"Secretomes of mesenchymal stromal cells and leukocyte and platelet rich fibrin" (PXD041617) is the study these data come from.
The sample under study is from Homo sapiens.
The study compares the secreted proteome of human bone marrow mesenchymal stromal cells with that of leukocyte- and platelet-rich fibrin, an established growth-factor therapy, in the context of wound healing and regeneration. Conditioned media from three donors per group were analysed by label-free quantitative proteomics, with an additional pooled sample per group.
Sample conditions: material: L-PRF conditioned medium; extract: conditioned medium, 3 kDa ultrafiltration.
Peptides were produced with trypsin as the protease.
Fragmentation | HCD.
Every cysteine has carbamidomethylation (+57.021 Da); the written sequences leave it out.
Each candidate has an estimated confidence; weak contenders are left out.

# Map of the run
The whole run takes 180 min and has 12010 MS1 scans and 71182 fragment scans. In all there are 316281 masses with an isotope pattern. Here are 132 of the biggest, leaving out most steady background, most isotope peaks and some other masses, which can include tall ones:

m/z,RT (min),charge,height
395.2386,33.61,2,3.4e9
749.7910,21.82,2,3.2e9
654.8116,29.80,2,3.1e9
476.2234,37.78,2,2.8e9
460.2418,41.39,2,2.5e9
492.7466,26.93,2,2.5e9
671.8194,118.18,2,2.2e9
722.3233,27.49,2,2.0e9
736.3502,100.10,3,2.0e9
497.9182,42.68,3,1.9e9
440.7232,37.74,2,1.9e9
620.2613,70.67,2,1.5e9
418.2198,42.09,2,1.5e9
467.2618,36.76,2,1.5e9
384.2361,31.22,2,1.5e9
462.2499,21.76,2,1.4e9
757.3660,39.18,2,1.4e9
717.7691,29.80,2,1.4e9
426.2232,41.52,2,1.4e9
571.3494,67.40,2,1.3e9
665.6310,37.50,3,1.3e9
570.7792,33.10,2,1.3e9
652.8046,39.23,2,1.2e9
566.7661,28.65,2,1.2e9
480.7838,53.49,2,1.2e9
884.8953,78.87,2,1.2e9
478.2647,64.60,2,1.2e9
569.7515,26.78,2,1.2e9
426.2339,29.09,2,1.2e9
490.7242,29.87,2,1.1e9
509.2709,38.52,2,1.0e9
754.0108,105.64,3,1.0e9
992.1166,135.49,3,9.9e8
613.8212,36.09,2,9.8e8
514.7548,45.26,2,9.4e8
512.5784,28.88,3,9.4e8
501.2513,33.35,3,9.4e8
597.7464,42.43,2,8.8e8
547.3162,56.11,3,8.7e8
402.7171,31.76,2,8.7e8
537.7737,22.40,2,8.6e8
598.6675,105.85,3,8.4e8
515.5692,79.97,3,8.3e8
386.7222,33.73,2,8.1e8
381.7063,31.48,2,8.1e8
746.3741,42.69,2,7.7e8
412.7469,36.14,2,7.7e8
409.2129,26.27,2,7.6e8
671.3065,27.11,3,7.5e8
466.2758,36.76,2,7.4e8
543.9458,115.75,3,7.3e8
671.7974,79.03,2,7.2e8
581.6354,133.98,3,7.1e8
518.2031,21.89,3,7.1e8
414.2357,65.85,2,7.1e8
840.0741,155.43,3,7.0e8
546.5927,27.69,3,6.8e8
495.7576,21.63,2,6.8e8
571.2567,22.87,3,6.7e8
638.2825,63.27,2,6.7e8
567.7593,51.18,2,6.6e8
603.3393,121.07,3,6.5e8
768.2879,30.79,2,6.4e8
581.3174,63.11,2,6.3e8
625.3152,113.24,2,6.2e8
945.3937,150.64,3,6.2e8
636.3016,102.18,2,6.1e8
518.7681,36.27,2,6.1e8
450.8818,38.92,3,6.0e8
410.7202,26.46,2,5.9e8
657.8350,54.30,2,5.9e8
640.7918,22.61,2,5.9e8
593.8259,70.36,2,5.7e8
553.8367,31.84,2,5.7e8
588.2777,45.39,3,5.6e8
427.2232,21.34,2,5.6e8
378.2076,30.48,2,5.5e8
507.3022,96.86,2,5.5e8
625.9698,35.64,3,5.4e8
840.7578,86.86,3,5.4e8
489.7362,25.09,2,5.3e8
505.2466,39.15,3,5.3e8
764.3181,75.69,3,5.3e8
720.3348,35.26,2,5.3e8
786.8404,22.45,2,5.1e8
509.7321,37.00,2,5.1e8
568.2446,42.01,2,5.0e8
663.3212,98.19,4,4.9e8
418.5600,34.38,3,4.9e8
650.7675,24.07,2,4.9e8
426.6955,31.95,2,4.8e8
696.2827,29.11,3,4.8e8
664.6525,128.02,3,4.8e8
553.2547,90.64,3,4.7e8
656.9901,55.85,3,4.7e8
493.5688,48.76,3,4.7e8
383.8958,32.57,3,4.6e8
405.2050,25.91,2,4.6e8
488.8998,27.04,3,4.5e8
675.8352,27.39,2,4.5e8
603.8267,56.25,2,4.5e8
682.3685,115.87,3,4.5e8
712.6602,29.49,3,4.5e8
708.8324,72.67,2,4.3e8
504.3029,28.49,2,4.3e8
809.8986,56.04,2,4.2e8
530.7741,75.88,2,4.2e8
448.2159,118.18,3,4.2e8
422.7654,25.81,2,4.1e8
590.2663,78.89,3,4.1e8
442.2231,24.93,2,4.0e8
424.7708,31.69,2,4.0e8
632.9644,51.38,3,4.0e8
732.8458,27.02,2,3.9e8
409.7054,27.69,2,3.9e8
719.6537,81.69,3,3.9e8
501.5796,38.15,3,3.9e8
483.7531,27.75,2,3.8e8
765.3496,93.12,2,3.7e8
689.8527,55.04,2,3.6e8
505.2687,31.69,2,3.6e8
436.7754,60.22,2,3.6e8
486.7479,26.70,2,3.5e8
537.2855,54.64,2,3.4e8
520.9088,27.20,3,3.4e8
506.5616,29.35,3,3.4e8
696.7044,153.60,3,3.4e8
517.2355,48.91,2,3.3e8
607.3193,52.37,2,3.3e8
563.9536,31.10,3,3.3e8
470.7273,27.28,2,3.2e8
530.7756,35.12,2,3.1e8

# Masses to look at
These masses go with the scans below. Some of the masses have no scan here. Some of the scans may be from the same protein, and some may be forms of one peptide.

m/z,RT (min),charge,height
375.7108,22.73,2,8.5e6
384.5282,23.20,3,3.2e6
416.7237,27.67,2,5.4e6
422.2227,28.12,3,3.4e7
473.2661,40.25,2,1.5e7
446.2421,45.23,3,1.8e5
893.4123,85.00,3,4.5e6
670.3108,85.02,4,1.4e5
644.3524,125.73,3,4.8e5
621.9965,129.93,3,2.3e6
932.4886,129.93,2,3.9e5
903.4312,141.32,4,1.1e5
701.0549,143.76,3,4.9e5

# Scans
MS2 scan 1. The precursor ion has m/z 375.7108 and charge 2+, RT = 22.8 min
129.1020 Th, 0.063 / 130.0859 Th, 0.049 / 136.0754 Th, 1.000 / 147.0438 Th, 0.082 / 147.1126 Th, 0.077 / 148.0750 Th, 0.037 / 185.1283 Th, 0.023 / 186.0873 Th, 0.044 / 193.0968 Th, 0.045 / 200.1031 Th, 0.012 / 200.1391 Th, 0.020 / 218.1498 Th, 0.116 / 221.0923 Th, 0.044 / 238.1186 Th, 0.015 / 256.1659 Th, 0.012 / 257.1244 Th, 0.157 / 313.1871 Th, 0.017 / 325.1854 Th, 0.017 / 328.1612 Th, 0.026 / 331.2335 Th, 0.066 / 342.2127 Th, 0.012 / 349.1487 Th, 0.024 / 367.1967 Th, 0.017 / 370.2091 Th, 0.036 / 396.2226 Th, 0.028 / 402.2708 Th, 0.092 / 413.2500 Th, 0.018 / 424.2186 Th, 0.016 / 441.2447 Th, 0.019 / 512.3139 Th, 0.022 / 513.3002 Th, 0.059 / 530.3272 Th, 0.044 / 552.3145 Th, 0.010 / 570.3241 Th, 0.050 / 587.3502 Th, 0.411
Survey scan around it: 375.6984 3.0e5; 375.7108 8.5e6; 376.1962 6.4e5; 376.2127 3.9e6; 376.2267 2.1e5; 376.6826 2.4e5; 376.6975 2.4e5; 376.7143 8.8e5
Best match: YGQALAK
P(correct): 0.99
Protein: Transketolase (TKT, P29401)
Fragment assignments:
mz,ion
129.1020,y_1-H2O
130.0859,y_1-NH3
136.0754,immonium Y
147.1126,y_1
185.1283,AL internal
186.0873,GQ internal
193.0968,a_2
200.1031,QA internal
200.1391,y_2-H2O
218.1498,y_2
221.0923,b_2
256.1659,ALA internal
257.1244,GQA internal
313.1871,QAL internal
331.2335,y_3
349.1487,b_3
367.1967,prec-NH3²⁺
370.2091,GQAL internal
402.2708,y_4
513.3002,y_5-NH3
530.3272,y_5
570.3241,y_6-NH3
587.3502,y_6

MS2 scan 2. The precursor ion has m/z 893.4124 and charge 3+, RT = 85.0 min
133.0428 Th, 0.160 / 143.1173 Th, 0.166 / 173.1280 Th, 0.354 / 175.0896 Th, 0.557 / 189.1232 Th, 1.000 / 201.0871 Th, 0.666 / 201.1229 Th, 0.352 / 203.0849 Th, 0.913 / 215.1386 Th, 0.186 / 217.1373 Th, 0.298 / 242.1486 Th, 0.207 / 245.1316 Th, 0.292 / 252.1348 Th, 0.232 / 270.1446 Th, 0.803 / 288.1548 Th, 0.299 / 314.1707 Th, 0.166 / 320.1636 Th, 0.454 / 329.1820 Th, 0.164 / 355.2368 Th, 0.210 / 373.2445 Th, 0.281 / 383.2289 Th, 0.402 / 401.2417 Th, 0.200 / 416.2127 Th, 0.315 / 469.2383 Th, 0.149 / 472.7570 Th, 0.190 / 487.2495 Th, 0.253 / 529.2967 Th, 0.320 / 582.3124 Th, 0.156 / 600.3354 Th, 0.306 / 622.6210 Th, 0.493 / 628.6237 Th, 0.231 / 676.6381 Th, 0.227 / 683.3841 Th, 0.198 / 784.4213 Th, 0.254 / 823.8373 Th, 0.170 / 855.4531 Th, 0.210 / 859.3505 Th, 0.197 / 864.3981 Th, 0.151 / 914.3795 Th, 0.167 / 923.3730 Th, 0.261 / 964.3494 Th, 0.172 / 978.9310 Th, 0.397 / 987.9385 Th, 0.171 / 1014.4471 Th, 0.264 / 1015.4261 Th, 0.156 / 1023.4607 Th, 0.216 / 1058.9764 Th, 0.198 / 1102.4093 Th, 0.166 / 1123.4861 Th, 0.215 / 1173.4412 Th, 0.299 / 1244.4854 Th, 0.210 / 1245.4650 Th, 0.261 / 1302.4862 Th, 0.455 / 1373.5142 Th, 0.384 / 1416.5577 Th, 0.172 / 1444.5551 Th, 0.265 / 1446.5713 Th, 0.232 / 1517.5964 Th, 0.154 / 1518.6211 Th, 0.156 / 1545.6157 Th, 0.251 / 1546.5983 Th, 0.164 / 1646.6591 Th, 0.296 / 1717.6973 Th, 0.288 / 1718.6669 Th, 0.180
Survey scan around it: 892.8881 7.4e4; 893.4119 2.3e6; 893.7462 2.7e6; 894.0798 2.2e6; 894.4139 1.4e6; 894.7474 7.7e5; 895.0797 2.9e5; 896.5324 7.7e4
Best match: ISSIQATTAAGSGHPTSCCSAAEIMAV
P(correct): 0.90
Protein: Transketolase (TKT, P29401)
Fragment assignments:
mz,ion
133.0428,immonium C(cam)
173.1280,a_2
189.1232,y_2
201.1229,b_2
270.1446,b_3-H2O
288.1548,b_3
314.1707,AEI internal
320.1636,y_3
329.1820,SIQ internal
373.2445,a_4
383.2289,b_4-H2O
401.2417,b_4
416.2127,SSIQ internal
529.2967,b_5
600.3354,b_6
784.4213,b_8-H2O
855.4531,b_9-H2O
864.3981,b_18²⁺
978.9310,b_20-H2O²⁺
987.9385,b_20²⁺
1014.4471,b_21-H2O²⁺
1023.4607,b_21²⁺
1058.9764,b_22²⁺
1123.4861,b_23²⁺

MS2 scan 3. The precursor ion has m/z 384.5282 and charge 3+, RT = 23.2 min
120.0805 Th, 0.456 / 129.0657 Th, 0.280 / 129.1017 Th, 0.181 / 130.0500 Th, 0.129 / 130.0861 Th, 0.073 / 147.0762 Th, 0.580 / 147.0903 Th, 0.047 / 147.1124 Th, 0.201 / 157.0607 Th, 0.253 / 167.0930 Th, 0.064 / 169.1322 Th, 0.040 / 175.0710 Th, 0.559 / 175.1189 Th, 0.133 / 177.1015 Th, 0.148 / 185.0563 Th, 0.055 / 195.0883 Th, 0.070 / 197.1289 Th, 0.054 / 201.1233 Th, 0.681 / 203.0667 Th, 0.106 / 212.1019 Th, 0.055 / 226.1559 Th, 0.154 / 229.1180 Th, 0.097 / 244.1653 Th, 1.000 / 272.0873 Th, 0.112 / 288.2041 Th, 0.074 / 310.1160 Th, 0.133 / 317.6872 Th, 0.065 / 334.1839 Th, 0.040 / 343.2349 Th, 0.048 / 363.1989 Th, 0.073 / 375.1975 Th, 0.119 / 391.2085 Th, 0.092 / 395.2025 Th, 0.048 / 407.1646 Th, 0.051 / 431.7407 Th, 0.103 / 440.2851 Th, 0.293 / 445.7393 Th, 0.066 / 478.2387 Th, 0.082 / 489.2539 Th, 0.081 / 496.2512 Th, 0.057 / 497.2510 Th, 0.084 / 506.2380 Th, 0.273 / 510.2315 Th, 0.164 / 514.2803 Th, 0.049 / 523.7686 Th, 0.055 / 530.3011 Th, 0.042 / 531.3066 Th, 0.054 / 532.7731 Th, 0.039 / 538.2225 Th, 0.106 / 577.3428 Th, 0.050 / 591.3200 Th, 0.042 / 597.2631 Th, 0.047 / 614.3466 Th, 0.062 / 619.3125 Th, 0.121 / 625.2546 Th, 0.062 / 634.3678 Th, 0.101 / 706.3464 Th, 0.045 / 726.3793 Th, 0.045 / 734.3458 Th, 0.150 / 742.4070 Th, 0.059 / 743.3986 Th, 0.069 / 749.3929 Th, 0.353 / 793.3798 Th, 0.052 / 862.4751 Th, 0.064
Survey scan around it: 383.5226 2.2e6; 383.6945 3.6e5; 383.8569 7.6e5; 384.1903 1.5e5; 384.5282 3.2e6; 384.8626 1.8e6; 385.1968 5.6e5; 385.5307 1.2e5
Best match: SSDLDGHPVPK
P(correct): 0.99
Protein: Transketolase (TKT, P29401)
Fragment assignments:
mz,ion
129.1017,y_1-H2O
130.0861,y_1-NH3
147.0762,a_2
147.1124,y_1
157.0607,b_2-H2O
167.0930,GH-CO internal
169.1322,PV-CO internal
175.0710,b_2
185.0563,SD-H2O internal
195.0883,GH internal
197.1289,PV internal
201.1233,DL-CO internal
203.0667,SD internal
226.1559,y_2-H2O
229.1180,DL internal
244.1653,y_2
272.0873,b_3-H2O
310.1160,DGH internal
317.6872,y_6²⁺
334.1839,HPV internal
343.2349,y_3
375.1975,y_7²⁺
391.2085,GHPV internal
407.1646,DGHP internal
431.7407,y_8²⁺
440.2851,y_4
489.2539,y_9²⁺
523.7686,y_10-H2O²⁺
532.7731,y_10²⁺
577.3428,y_5
634.3678,y_6
749.3929,y_7
862.4751,y_8

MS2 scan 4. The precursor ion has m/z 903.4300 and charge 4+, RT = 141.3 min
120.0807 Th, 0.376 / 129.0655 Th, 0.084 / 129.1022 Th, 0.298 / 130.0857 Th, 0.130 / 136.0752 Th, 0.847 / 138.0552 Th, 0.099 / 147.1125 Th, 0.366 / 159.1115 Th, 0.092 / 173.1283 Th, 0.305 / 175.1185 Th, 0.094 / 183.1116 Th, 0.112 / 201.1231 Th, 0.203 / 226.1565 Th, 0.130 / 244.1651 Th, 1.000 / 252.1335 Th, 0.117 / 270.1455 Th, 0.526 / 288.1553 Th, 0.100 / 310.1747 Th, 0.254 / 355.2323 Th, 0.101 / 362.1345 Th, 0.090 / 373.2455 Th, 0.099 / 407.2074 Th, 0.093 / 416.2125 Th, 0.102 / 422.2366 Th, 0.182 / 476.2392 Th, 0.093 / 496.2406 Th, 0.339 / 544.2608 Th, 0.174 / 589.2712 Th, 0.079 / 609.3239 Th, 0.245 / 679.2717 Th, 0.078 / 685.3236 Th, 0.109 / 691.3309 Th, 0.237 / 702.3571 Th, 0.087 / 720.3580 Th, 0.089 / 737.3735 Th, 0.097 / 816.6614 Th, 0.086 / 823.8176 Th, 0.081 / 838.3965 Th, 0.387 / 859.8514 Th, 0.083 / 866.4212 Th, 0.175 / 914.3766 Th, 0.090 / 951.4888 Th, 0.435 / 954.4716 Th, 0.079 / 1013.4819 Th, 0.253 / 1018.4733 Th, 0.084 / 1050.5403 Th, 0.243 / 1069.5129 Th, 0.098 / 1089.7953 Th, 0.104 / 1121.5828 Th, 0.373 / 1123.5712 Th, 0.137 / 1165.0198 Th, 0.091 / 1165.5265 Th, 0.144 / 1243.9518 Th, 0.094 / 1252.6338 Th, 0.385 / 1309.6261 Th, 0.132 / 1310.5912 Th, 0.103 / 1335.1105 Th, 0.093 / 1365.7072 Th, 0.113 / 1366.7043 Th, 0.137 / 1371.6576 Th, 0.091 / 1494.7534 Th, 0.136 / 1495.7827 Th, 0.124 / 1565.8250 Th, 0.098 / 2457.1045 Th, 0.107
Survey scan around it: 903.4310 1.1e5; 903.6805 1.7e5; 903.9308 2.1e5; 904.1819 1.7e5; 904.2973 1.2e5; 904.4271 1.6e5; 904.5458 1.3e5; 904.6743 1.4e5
Relative to scan 2, this peptide measures about 932.48 Da heavier. Shared peaks include that scan's b_2 and b_3. Moved by the same mass: that scan's y_2 to 1121.5828 (y_9 here), y_3 to 1252.6338 (y_10 here).
Best match: ISSIQATTAAGSGHPTSCCSAAEIMAVLFFHTMR
P(correct): 0.90
Protein: Transketolase (TKT, P29401)
Fragment assignments:
mz,ion
120.0807,immonium F
129.0655,AG internal
173.1283,a_2
175.1185,y_1
183.1116,b_2-H2O
201.1231,b_2
270.1455,b_3-H2O
288.1553,b_3
407.2074,y_3
416.2125,SSIQ internal
476.2392,y_7²⁺
544.2608,y_4
691.3309,y_5
838.3965,y_6
951.4888,y_7
1013.4819,y_17-H2O²⁺
1050.5403,y_8
1121.5828,y_9
1165.0198,y_20²⁺
1165.5265,y_20²⁺ isotope
1252.6338,y_10
1365.7072,y_11
1366.7043,y_11 isotope
1494.7534,y_12
1565.8250,y_13

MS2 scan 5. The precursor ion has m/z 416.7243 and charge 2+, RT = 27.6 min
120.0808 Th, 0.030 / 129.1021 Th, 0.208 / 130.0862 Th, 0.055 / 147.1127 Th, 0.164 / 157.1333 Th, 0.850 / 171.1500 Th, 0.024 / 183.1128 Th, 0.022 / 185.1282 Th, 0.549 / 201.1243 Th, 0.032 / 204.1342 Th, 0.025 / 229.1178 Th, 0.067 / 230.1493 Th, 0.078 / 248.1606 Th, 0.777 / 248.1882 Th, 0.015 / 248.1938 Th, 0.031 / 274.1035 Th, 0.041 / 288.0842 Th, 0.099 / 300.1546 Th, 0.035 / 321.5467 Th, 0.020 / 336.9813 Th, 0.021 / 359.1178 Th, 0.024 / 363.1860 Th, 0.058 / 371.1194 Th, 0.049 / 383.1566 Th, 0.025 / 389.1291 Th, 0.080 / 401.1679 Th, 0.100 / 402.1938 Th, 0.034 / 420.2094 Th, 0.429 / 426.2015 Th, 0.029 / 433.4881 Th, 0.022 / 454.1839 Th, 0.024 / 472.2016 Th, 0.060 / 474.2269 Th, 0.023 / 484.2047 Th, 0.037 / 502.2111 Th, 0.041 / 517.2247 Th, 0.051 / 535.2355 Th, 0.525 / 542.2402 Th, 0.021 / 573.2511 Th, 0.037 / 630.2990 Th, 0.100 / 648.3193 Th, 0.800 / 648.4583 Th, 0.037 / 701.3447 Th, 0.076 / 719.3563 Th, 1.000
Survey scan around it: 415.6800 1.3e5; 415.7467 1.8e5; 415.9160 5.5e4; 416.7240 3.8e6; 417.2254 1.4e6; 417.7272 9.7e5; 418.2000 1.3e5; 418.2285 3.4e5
Best match: IALDGDTK
P(correct): 0.99
Protein: Transketolase (TKT, P29401)
Fragment assignments:
mz,ion
129.1021,y_1-H2O
130.0862,y_1-NH3
147.1127,y_1
157.1333,a_2
185.1282,b_2
201.1243,LD-CO internal
229.1178,LD internal
230.1493,y_2-H2O
248.1606,y_2
274.1035,GDT internal
288.0842,DGD internal
300.1546,ALD internal
363.1860,y_3
389.1291,DGDT internal
401.1679,LDGD internal
402.1938,y_4-H2O
420.2094,y_4
517.2247,y_5-H2O
535.2355,y_5
648.3193,y_6
701.3447,y_7-H2O
719.3563,y_7

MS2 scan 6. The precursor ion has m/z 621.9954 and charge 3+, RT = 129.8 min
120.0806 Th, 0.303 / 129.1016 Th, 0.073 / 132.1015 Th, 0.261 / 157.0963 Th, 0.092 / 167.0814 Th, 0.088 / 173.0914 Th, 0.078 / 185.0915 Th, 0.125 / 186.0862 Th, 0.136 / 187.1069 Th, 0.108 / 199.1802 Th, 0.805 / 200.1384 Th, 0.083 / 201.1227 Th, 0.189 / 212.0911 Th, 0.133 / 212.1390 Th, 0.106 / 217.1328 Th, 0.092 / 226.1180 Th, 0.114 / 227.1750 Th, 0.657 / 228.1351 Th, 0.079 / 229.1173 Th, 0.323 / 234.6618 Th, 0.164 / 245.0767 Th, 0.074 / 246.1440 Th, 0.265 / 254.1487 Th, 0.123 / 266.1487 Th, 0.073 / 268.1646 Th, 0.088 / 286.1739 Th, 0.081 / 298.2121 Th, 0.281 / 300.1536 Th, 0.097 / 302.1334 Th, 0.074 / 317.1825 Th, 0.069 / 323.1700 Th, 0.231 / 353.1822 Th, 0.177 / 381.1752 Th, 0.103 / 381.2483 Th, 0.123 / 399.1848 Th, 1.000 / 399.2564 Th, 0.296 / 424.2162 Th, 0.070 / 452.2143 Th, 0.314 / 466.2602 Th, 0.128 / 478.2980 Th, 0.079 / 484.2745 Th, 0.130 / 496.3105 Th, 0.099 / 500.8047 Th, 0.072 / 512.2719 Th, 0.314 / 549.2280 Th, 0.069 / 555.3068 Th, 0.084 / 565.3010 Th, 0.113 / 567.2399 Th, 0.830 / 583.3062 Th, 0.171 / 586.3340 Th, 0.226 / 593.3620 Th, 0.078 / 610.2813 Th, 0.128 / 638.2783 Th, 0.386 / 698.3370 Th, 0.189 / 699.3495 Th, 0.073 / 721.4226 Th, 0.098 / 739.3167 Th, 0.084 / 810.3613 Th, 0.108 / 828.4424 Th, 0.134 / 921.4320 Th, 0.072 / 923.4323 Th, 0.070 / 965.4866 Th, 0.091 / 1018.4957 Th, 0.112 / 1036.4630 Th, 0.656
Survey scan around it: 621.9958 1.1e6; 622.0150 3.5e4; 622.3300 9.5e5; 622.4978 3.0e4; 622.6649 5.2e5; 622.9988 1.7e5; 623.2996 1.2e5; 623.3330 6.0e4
Best match: ILATPPQEDAPSVDIANI
P(correct): 0.99
Protein: Transketolase (TKT, P29401)
Fragment assignments:
mz,ion
132.1015,y_1
199.1802,a_2
227.1750,b_2
228.1351,y_2-H2O
229.1173,y_2-NH3
246.1440,y_2
268.1646,LAT-H2O internal
286.1739,LAT internal
298.2121,b_3
300.1536,y_3-NH3
302.1334,SVD internal
317.1825,y_3
323.1700,PPQ internal
381.2483,b_4-H2O
399.1848,PSVD internal
399.2564,b_4
424.2162,TPPQ internal
452.2143,PPQE internal
478.2980,b_5-H2O
496.3105,b_5
512.2719,PSVDI internal
567.2399,PPQED internal
583.3062,PSVDIA internal
593.3620,b_6
638.2783,PPQEDA internal
721.4226,b_7
828.4424,y_8
965.4866,b_9

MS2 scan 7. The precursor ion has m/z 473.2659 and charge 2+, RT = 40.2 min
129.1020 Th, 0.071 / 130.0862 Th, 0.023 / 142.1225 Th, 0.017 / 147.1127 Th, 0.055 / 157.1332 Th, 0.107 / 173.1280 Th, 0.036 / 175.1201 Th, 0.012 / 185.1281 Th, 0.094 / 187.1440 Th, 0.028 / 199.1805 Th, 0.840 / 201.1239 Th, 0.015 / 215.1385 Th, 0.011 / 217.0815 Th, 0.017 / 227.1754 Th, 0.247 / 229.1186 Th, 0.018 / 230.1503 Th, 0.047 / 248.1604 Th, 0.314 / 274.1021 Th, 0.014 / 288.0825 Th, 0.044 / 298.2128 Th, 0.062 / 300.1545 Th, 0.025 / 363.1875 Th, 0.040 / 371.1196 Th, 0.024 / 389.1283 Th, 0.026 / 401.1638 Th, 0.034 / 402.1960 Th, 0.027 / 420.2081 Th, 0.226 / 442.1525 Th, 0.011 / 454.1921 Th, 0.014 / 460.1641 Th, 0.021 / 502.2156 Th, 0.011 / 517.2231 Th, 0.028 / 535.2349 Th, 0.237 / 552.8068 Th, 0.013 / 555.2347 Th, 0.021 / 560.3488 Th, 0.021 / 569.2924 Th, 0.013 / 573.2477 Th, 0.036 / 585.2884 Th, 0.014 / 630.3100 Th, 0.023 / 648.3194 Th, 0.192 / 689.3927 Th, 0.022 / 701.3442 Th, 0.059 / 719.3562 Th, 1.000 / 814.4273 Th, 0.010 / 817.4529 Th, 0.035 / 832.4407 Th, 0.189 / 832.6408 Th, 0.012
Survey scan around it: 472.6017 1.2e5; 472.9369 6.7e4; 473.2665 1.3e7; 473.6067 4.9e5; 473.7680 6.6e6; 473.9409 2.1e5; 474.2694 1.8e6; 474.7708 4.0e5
Against scan 5, the neutral mass is about 113.08 Da heavier. Recurring here: scan 5's y_1, y_2, y_3, y_4, y_5, y_6 and y_7. Moved by the same mass: that scan's b_2 to 298.2128 (b_3 here).
Best match: IIALDGDTK
P(correct): 0.99
Protein: Transketolase (TKT, P29401)
Fragment assignments:
mz,ion
129.1020,y_1-H2O
130.0862,y_1-NH3
147.1127,y_1
157.1332,IA-CO internal
185.1281,IA internal
199.1805,a_2
201.1239,LD-CO internal
217.0815,DT internal
227.1754,b_2
229.1186,LD internal
230.1503,y_2-H2O
248.1604,y_2
274.1021,GDT internal
288.0825,DGD internal
298.2128,b_3
300.1545,ALD internal
363.1875,y_3
389.1283,DGDT internal
401.1638,LDGD internal
402.1960,y_4-H2O
420.2081,y_4
517.2231,y_5-H2O
535.2349,y_5
630.3100,y_6-H2O
648.3194,y_6
701.3442,y_7-H2O
719.3562,y_7
814.4273,y_8-H2O
832.4407,y_8

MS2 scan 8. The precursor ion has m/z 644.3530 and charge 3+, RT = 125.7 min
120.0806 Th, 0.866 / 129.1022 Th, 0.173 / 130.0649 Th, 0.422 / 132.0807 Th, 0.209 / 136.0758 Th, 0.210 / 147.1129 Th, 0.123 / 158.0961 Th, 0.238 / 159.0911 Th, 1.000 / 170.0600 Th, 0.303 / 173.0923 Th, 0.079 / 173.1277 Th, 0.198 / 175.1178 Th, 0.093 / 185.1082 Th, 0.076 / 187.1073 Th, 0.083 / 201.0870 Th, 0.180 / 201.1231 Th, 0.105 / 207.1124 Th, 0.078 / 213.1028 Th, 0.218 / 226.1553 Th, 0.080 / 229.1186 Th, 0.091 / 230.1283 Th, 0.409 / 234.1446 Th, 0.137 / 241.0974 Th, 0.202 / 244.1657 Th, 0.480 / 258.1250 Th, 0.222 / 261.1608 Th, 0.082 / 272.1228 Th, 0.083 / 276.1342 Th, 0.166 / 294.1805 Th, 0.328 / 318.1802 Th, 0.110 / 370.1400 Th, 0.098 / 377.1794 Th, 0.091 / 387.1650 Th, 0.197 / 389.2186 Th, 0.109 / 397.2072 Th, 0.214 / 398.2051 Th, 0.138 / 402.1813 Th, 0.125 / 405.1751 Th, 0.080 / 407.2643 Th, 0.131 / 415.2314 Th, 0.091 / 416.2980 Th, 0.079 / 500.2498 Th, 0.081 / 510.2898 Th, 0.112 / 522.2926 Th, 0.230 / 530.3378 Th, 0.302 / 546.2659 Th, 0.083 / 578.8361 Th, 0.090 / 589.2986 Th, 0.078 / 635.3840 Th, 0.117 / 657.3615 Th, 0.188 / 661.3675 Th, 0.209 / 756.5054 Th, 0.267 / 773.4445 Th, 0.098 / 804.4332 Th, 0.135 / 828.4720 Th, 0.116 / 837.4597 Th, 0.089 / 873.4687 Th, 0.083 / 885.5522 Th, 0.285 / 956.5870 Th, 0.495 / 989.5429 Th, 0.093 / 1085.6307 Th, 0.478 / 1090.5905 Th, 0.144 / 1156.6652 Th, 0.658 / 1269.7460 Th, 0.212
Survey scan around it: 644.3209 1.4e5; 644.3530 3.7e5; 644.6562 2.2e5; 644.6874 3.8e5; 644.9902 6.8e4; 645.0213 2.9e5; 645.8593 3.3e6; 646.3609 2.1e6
Best match: WAEAGFLAEAELLNLRK
P(correct): 0.99
Protein: Transketolase (TKT, P29401)
Fragment assignments:
mz,ion
120.0806,immonium F
129.1022,y_1-H2O
147.1129,y_1
159.0911,immonium W
173.0923,AE-CO internal
201.0870,AE internal
230.1283,a_2
258.1250,b_2
261.1608,FL internal
272.1228,AEA internal
276.1342,AGF internal
318.1802,GFL internal
387.1650,b_3
389.2186,AGFL internal
405.1751,EAGF internal
416.2980,y_3
530.3378,y_4
578.8361,y_10²⁺
635.3840,y_11²⁺
756.5054,y_6
828.4720,y_15-H2O²⁺
837.4597,y_15²⁺
885.5522,y_7
956.5870,y_8
1085.6307,y_9
1156.6652,y_10
1269.7460,y_11

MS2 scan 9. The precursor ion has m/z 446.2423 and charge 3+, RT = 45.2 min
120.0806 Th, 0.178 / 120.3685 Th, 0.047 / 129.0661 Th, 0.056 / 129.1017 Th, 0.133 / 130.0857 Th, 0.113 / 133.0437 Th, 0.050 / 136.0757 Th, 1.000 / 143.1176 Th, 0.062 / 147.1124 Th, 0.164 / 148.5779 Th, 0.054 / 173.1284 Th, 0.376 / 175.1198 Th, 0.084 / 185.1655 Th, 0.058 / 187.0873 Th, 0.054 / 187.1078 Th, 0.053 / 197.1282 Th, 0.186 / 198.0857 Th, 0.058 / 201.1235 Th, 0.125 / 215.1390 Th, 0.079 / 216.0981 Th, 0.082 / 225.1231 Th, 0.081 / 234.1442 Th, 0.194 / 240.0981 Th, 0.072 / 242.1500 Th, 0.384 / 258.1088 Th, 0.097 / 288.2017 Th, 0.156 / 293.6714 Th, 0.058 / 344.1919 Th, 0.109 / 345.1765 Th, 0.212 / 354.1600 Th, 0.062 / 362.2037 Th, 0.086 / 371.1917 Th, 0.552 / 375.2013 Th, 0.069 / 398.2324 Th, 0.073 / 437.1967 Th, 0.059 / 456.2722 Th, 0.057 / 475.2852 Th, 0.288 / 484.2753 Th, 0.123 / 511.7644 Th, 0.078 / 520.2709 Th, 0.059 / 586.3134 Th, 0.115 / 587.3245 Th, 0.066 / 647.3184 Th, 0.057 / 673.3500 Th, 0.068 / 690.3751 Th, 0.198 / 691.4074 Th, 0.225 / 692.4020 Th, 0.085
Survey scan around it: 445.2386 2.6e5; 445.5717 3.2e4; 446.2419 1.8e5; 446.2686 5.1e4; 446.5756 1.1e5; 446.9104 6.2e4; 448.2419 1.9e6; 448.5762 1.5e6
Best match: IQEIYSQIQSK
P(correct): 0.99
Protein: Transketolase (TKT, P29401)
Fragment assignments:
mz,ion
129.1017,y_1-H2O
130.0857,y_1-NH3
136.0757,immonium Y
147.1124,y_1
198.0857,SQ-H2O internal
216.0981,SQ internal
225.1231,b_2-NH3
234.1442,y_2
240.0981,QE-H2O internal
242.1500,b_2
258.1088,QE internal
344.1919,y_3-H2O
345.1765,y_3-NH3
362.2037,y_3
371.1917,b_3
475.2852,y_4
484.2753,b_4
586.3134,y_5-NH3
673.3500,y_6-NH3
690.3751,y_6

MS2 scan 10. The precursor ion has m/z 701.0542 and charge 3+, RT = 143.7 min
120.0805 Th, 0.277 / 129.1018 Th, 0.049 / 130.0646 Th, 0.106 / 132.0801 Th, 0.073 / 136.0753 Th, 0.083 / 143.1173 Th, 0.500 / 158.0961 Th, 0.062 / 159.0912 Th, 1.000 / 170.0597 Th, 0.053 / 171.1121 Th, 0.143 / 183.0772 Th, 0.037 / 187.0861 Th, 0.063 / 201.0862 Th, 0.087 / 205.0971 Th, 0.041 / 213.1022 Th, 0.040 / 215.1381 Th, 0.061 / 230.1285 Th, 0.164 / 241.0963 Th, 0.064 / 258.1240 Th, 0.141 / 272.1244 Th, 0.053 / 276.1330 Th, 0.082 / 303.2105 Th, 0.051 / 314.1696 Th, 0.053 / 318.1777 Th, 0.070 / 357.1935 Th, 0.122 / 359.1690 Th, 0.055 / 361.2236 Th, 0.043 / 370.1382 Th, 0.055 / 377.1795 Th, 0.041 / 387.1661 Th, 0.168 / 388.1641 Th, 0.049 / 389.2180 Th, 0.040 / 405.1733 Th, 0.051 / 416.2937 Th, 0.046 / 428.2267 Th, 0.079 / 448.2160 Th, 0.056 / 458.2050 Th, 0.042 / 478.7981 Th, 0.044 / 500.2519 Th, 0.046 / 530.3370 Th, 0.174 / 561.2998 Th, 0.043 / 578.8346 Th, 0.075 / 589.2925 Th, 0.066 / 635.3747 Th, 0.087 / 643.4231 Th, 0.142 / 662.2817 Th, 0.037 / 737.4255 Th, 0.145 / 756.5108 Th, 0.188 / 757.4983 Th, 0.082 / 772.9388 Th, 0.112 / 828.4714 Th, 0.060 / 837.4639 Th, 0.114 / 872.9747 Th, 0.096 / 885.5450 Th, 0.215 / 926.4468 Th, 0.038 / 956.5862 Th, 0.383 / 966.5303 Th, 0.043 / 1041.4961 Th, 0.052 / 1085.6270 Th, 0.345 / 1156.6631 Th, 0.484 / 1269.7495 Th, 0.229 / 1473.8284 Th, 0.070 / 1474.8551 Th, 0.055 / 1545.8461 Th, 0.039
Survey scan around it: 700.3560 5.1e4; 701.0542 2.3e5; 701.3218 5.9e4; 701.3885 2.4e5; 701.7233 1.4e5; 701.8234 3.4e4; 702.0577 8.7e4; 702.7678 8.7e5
Relative to scan 8, the neutral mass is about 170.10 Da heavier. The peaks in common include that scan's y_7, y_8, y_9, y_10, y_10²⁺, y_11, y_11²⁺ and y_15²⁺. Shifted by that mass: scan 8's b_2 to 428.2267 (b_4 here).
Best match: AVWAEAGFLAEAELLNLRK
P(correct): 0.99
Protein: Transketolase (TKT, P29401)
Fragment assignments:
mz,ion
120.0805,immonium F
129.1018,y_1-H2O
143.1173,a_2
159.0912,immonium W
171.1121,b_2
183.0772,AE-H2O internal
201.0862,AE internal
205.0971,GF internal
230.1285,WA-CO internal
258.1240,WA internal
272.1244,AEA internal
276.1330,AGF internal
303.2105,y_2
314.1696,LAE internal
318.1777,GFL internal
357.1935,b_3
387.1661,WAE internal
389.2180,AGFL internal
405.1733,EAGF internal
416.2937,y_3
428.2267,b_4
458.2050,WAEA internal
478.7981,y_8²⁺
530.3370,y_4
578.8346,y_10²⁺
635.3747,y_11²⁺
643.4231,y_5
737.4255,y_13²⁺
756.5108,y_6
772.9388,y_14²⁺
837.4639,y_15²⁺
872.9747,y_16²⁺
885.5450,y_7
956.5862,y_8
1085.6270,y_9
1156.6631,y_10
1269.7495,y_11
1473.8284,y_13

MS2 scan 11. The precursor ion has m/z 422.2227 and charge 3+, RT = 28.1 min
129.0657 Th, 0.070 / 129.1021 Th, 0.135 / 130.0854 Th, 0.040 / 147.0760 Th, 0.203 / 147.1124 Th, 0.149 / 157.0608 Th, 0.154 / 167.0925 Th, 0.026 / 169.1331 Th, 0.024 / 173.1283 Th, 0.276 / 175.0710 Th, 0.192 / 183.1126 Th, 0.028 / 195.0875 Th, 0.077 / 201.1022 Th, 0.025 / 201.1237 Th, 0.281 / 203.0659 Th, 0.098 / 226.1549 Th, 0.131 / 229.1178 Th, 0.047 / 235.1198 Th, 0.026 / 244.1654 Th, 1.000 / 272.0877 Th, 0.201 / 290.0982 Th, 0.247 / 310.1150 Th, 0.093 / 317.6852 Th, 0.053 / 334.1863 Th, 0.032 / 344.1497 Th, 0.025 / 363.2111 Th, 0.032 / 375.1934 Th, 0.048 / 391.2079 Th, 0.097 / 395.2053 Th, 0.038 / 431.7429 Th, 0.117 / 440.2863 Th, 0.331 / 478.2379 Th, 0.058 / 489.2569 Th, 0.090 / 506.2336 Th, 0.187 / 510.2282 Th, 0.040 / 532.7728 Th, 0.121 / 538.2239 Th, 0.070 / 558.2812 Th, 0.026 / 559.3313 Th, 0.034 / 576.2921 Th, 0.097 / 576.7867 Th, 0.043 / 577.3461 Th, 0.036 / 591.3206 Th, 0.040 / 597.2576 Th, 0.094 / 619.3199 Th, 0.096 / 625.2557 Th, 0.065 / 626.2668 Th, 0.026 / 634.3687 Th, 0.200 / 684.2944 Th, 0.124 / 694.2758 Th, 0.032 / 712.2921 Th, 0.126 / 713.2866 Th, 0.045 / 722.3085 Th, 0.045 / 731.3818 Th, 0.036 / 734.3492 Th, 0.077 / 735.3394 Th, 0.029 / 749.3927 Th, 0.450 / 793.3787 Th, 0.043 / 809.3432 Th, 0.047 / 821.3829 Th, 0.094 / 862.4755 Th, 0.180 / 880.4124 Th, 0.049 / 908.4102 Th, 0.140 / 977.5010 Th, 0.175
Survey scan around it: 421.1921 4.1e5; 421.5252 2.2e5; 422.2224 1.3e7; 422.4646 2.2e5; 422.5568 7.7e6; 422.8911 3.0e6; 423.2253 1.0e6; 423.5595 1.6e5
Against scan 3, the neutral mass is about 113.08 Da heavier. The peaks in common include scan 3's y_5, y_6, y_6²⁺, y_7, y_8, y_8²⁺, y_9²⁺ and y_10²⁺.
Best match: ISSDLDGHPVPK
P(correct): 0.99
Protein: Transketolase (TKT, P29401)
Fragment assignments:
mz,ion
129.1021,y_1-H2O
130.0854,y_1-NH3
147.0760,SS-CO internal
147.1124,y_1
157.0608,SS-H2O internal
167.0925,GH-CO internal
173.1283,a_2
175.0710,SS internal
183.1126,b_2-H2O
195.0875,GH internal
201.1237,b_2
203.0659,SD internal
226.1549,y_2-H2O
229.1178,DL internal
235.1198,HP internal
244.1654,y_2
272.0877,SSD-H2O internal
290.0982,SSD internal
310.1150,DGH internal
317.6852,y_6²⁺
334.1863,HPV internal
391.2079,GHPV internal
431.7429,y_8²⁺
440.2863,y_4
489.2569,y_9²⁺
532.7728,y_10²⁺
576.2921,y_11²⁺
577.3461,y_5
634.3687,y_6
731.3818,y_7-H2O
749.3927,y_7
862.4755,y_8
977.5010,y_9

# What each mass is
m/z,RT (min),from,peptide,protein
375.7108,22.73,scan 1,YGQALAK,TKT
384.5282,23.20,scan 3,SSDLDGHPVPK,TKT
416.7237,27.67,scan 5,IALDGDTK,TKT
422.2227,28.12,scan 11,ISSDLDGHPVPK,TKT
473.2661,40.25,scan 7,IIALDGDTK,TKT
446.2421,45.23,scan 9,IQEIYSQIQSK,TKT
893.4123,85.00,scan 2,ISSIQATTAAGSGHPTSCCSAAEIMAV,TKT
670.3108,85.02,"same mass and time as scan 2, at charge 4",ISSIQATTAAGSGHPTSCCSAAEIMAV,TKT
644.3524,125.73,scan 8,WAEAGFLAEAELLNLRK,TKT
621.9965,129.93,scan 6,ILATPPQEDAPSVDIANI,TKT
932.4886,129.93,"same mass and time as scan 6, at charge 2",ILATPPQEDAPSVDIANI,TKT
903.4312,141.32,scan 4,ISSIQATTAAGSGHPTSCCSAAEIMAVLFFHTMR,TKT
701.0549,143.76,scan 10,AVWAEAGFLAEAELLNLRK,TKT

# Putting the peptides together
- Scans 1, 2, 3, 4, 5, 6, 7, 8, 9, 10 and 11: 11 peptides of Transketolase (TKT, P29401). These scans cover residues 24-57, 84-114, 271-281, 284-301, 321-327 and 335-343 of its 623 residues.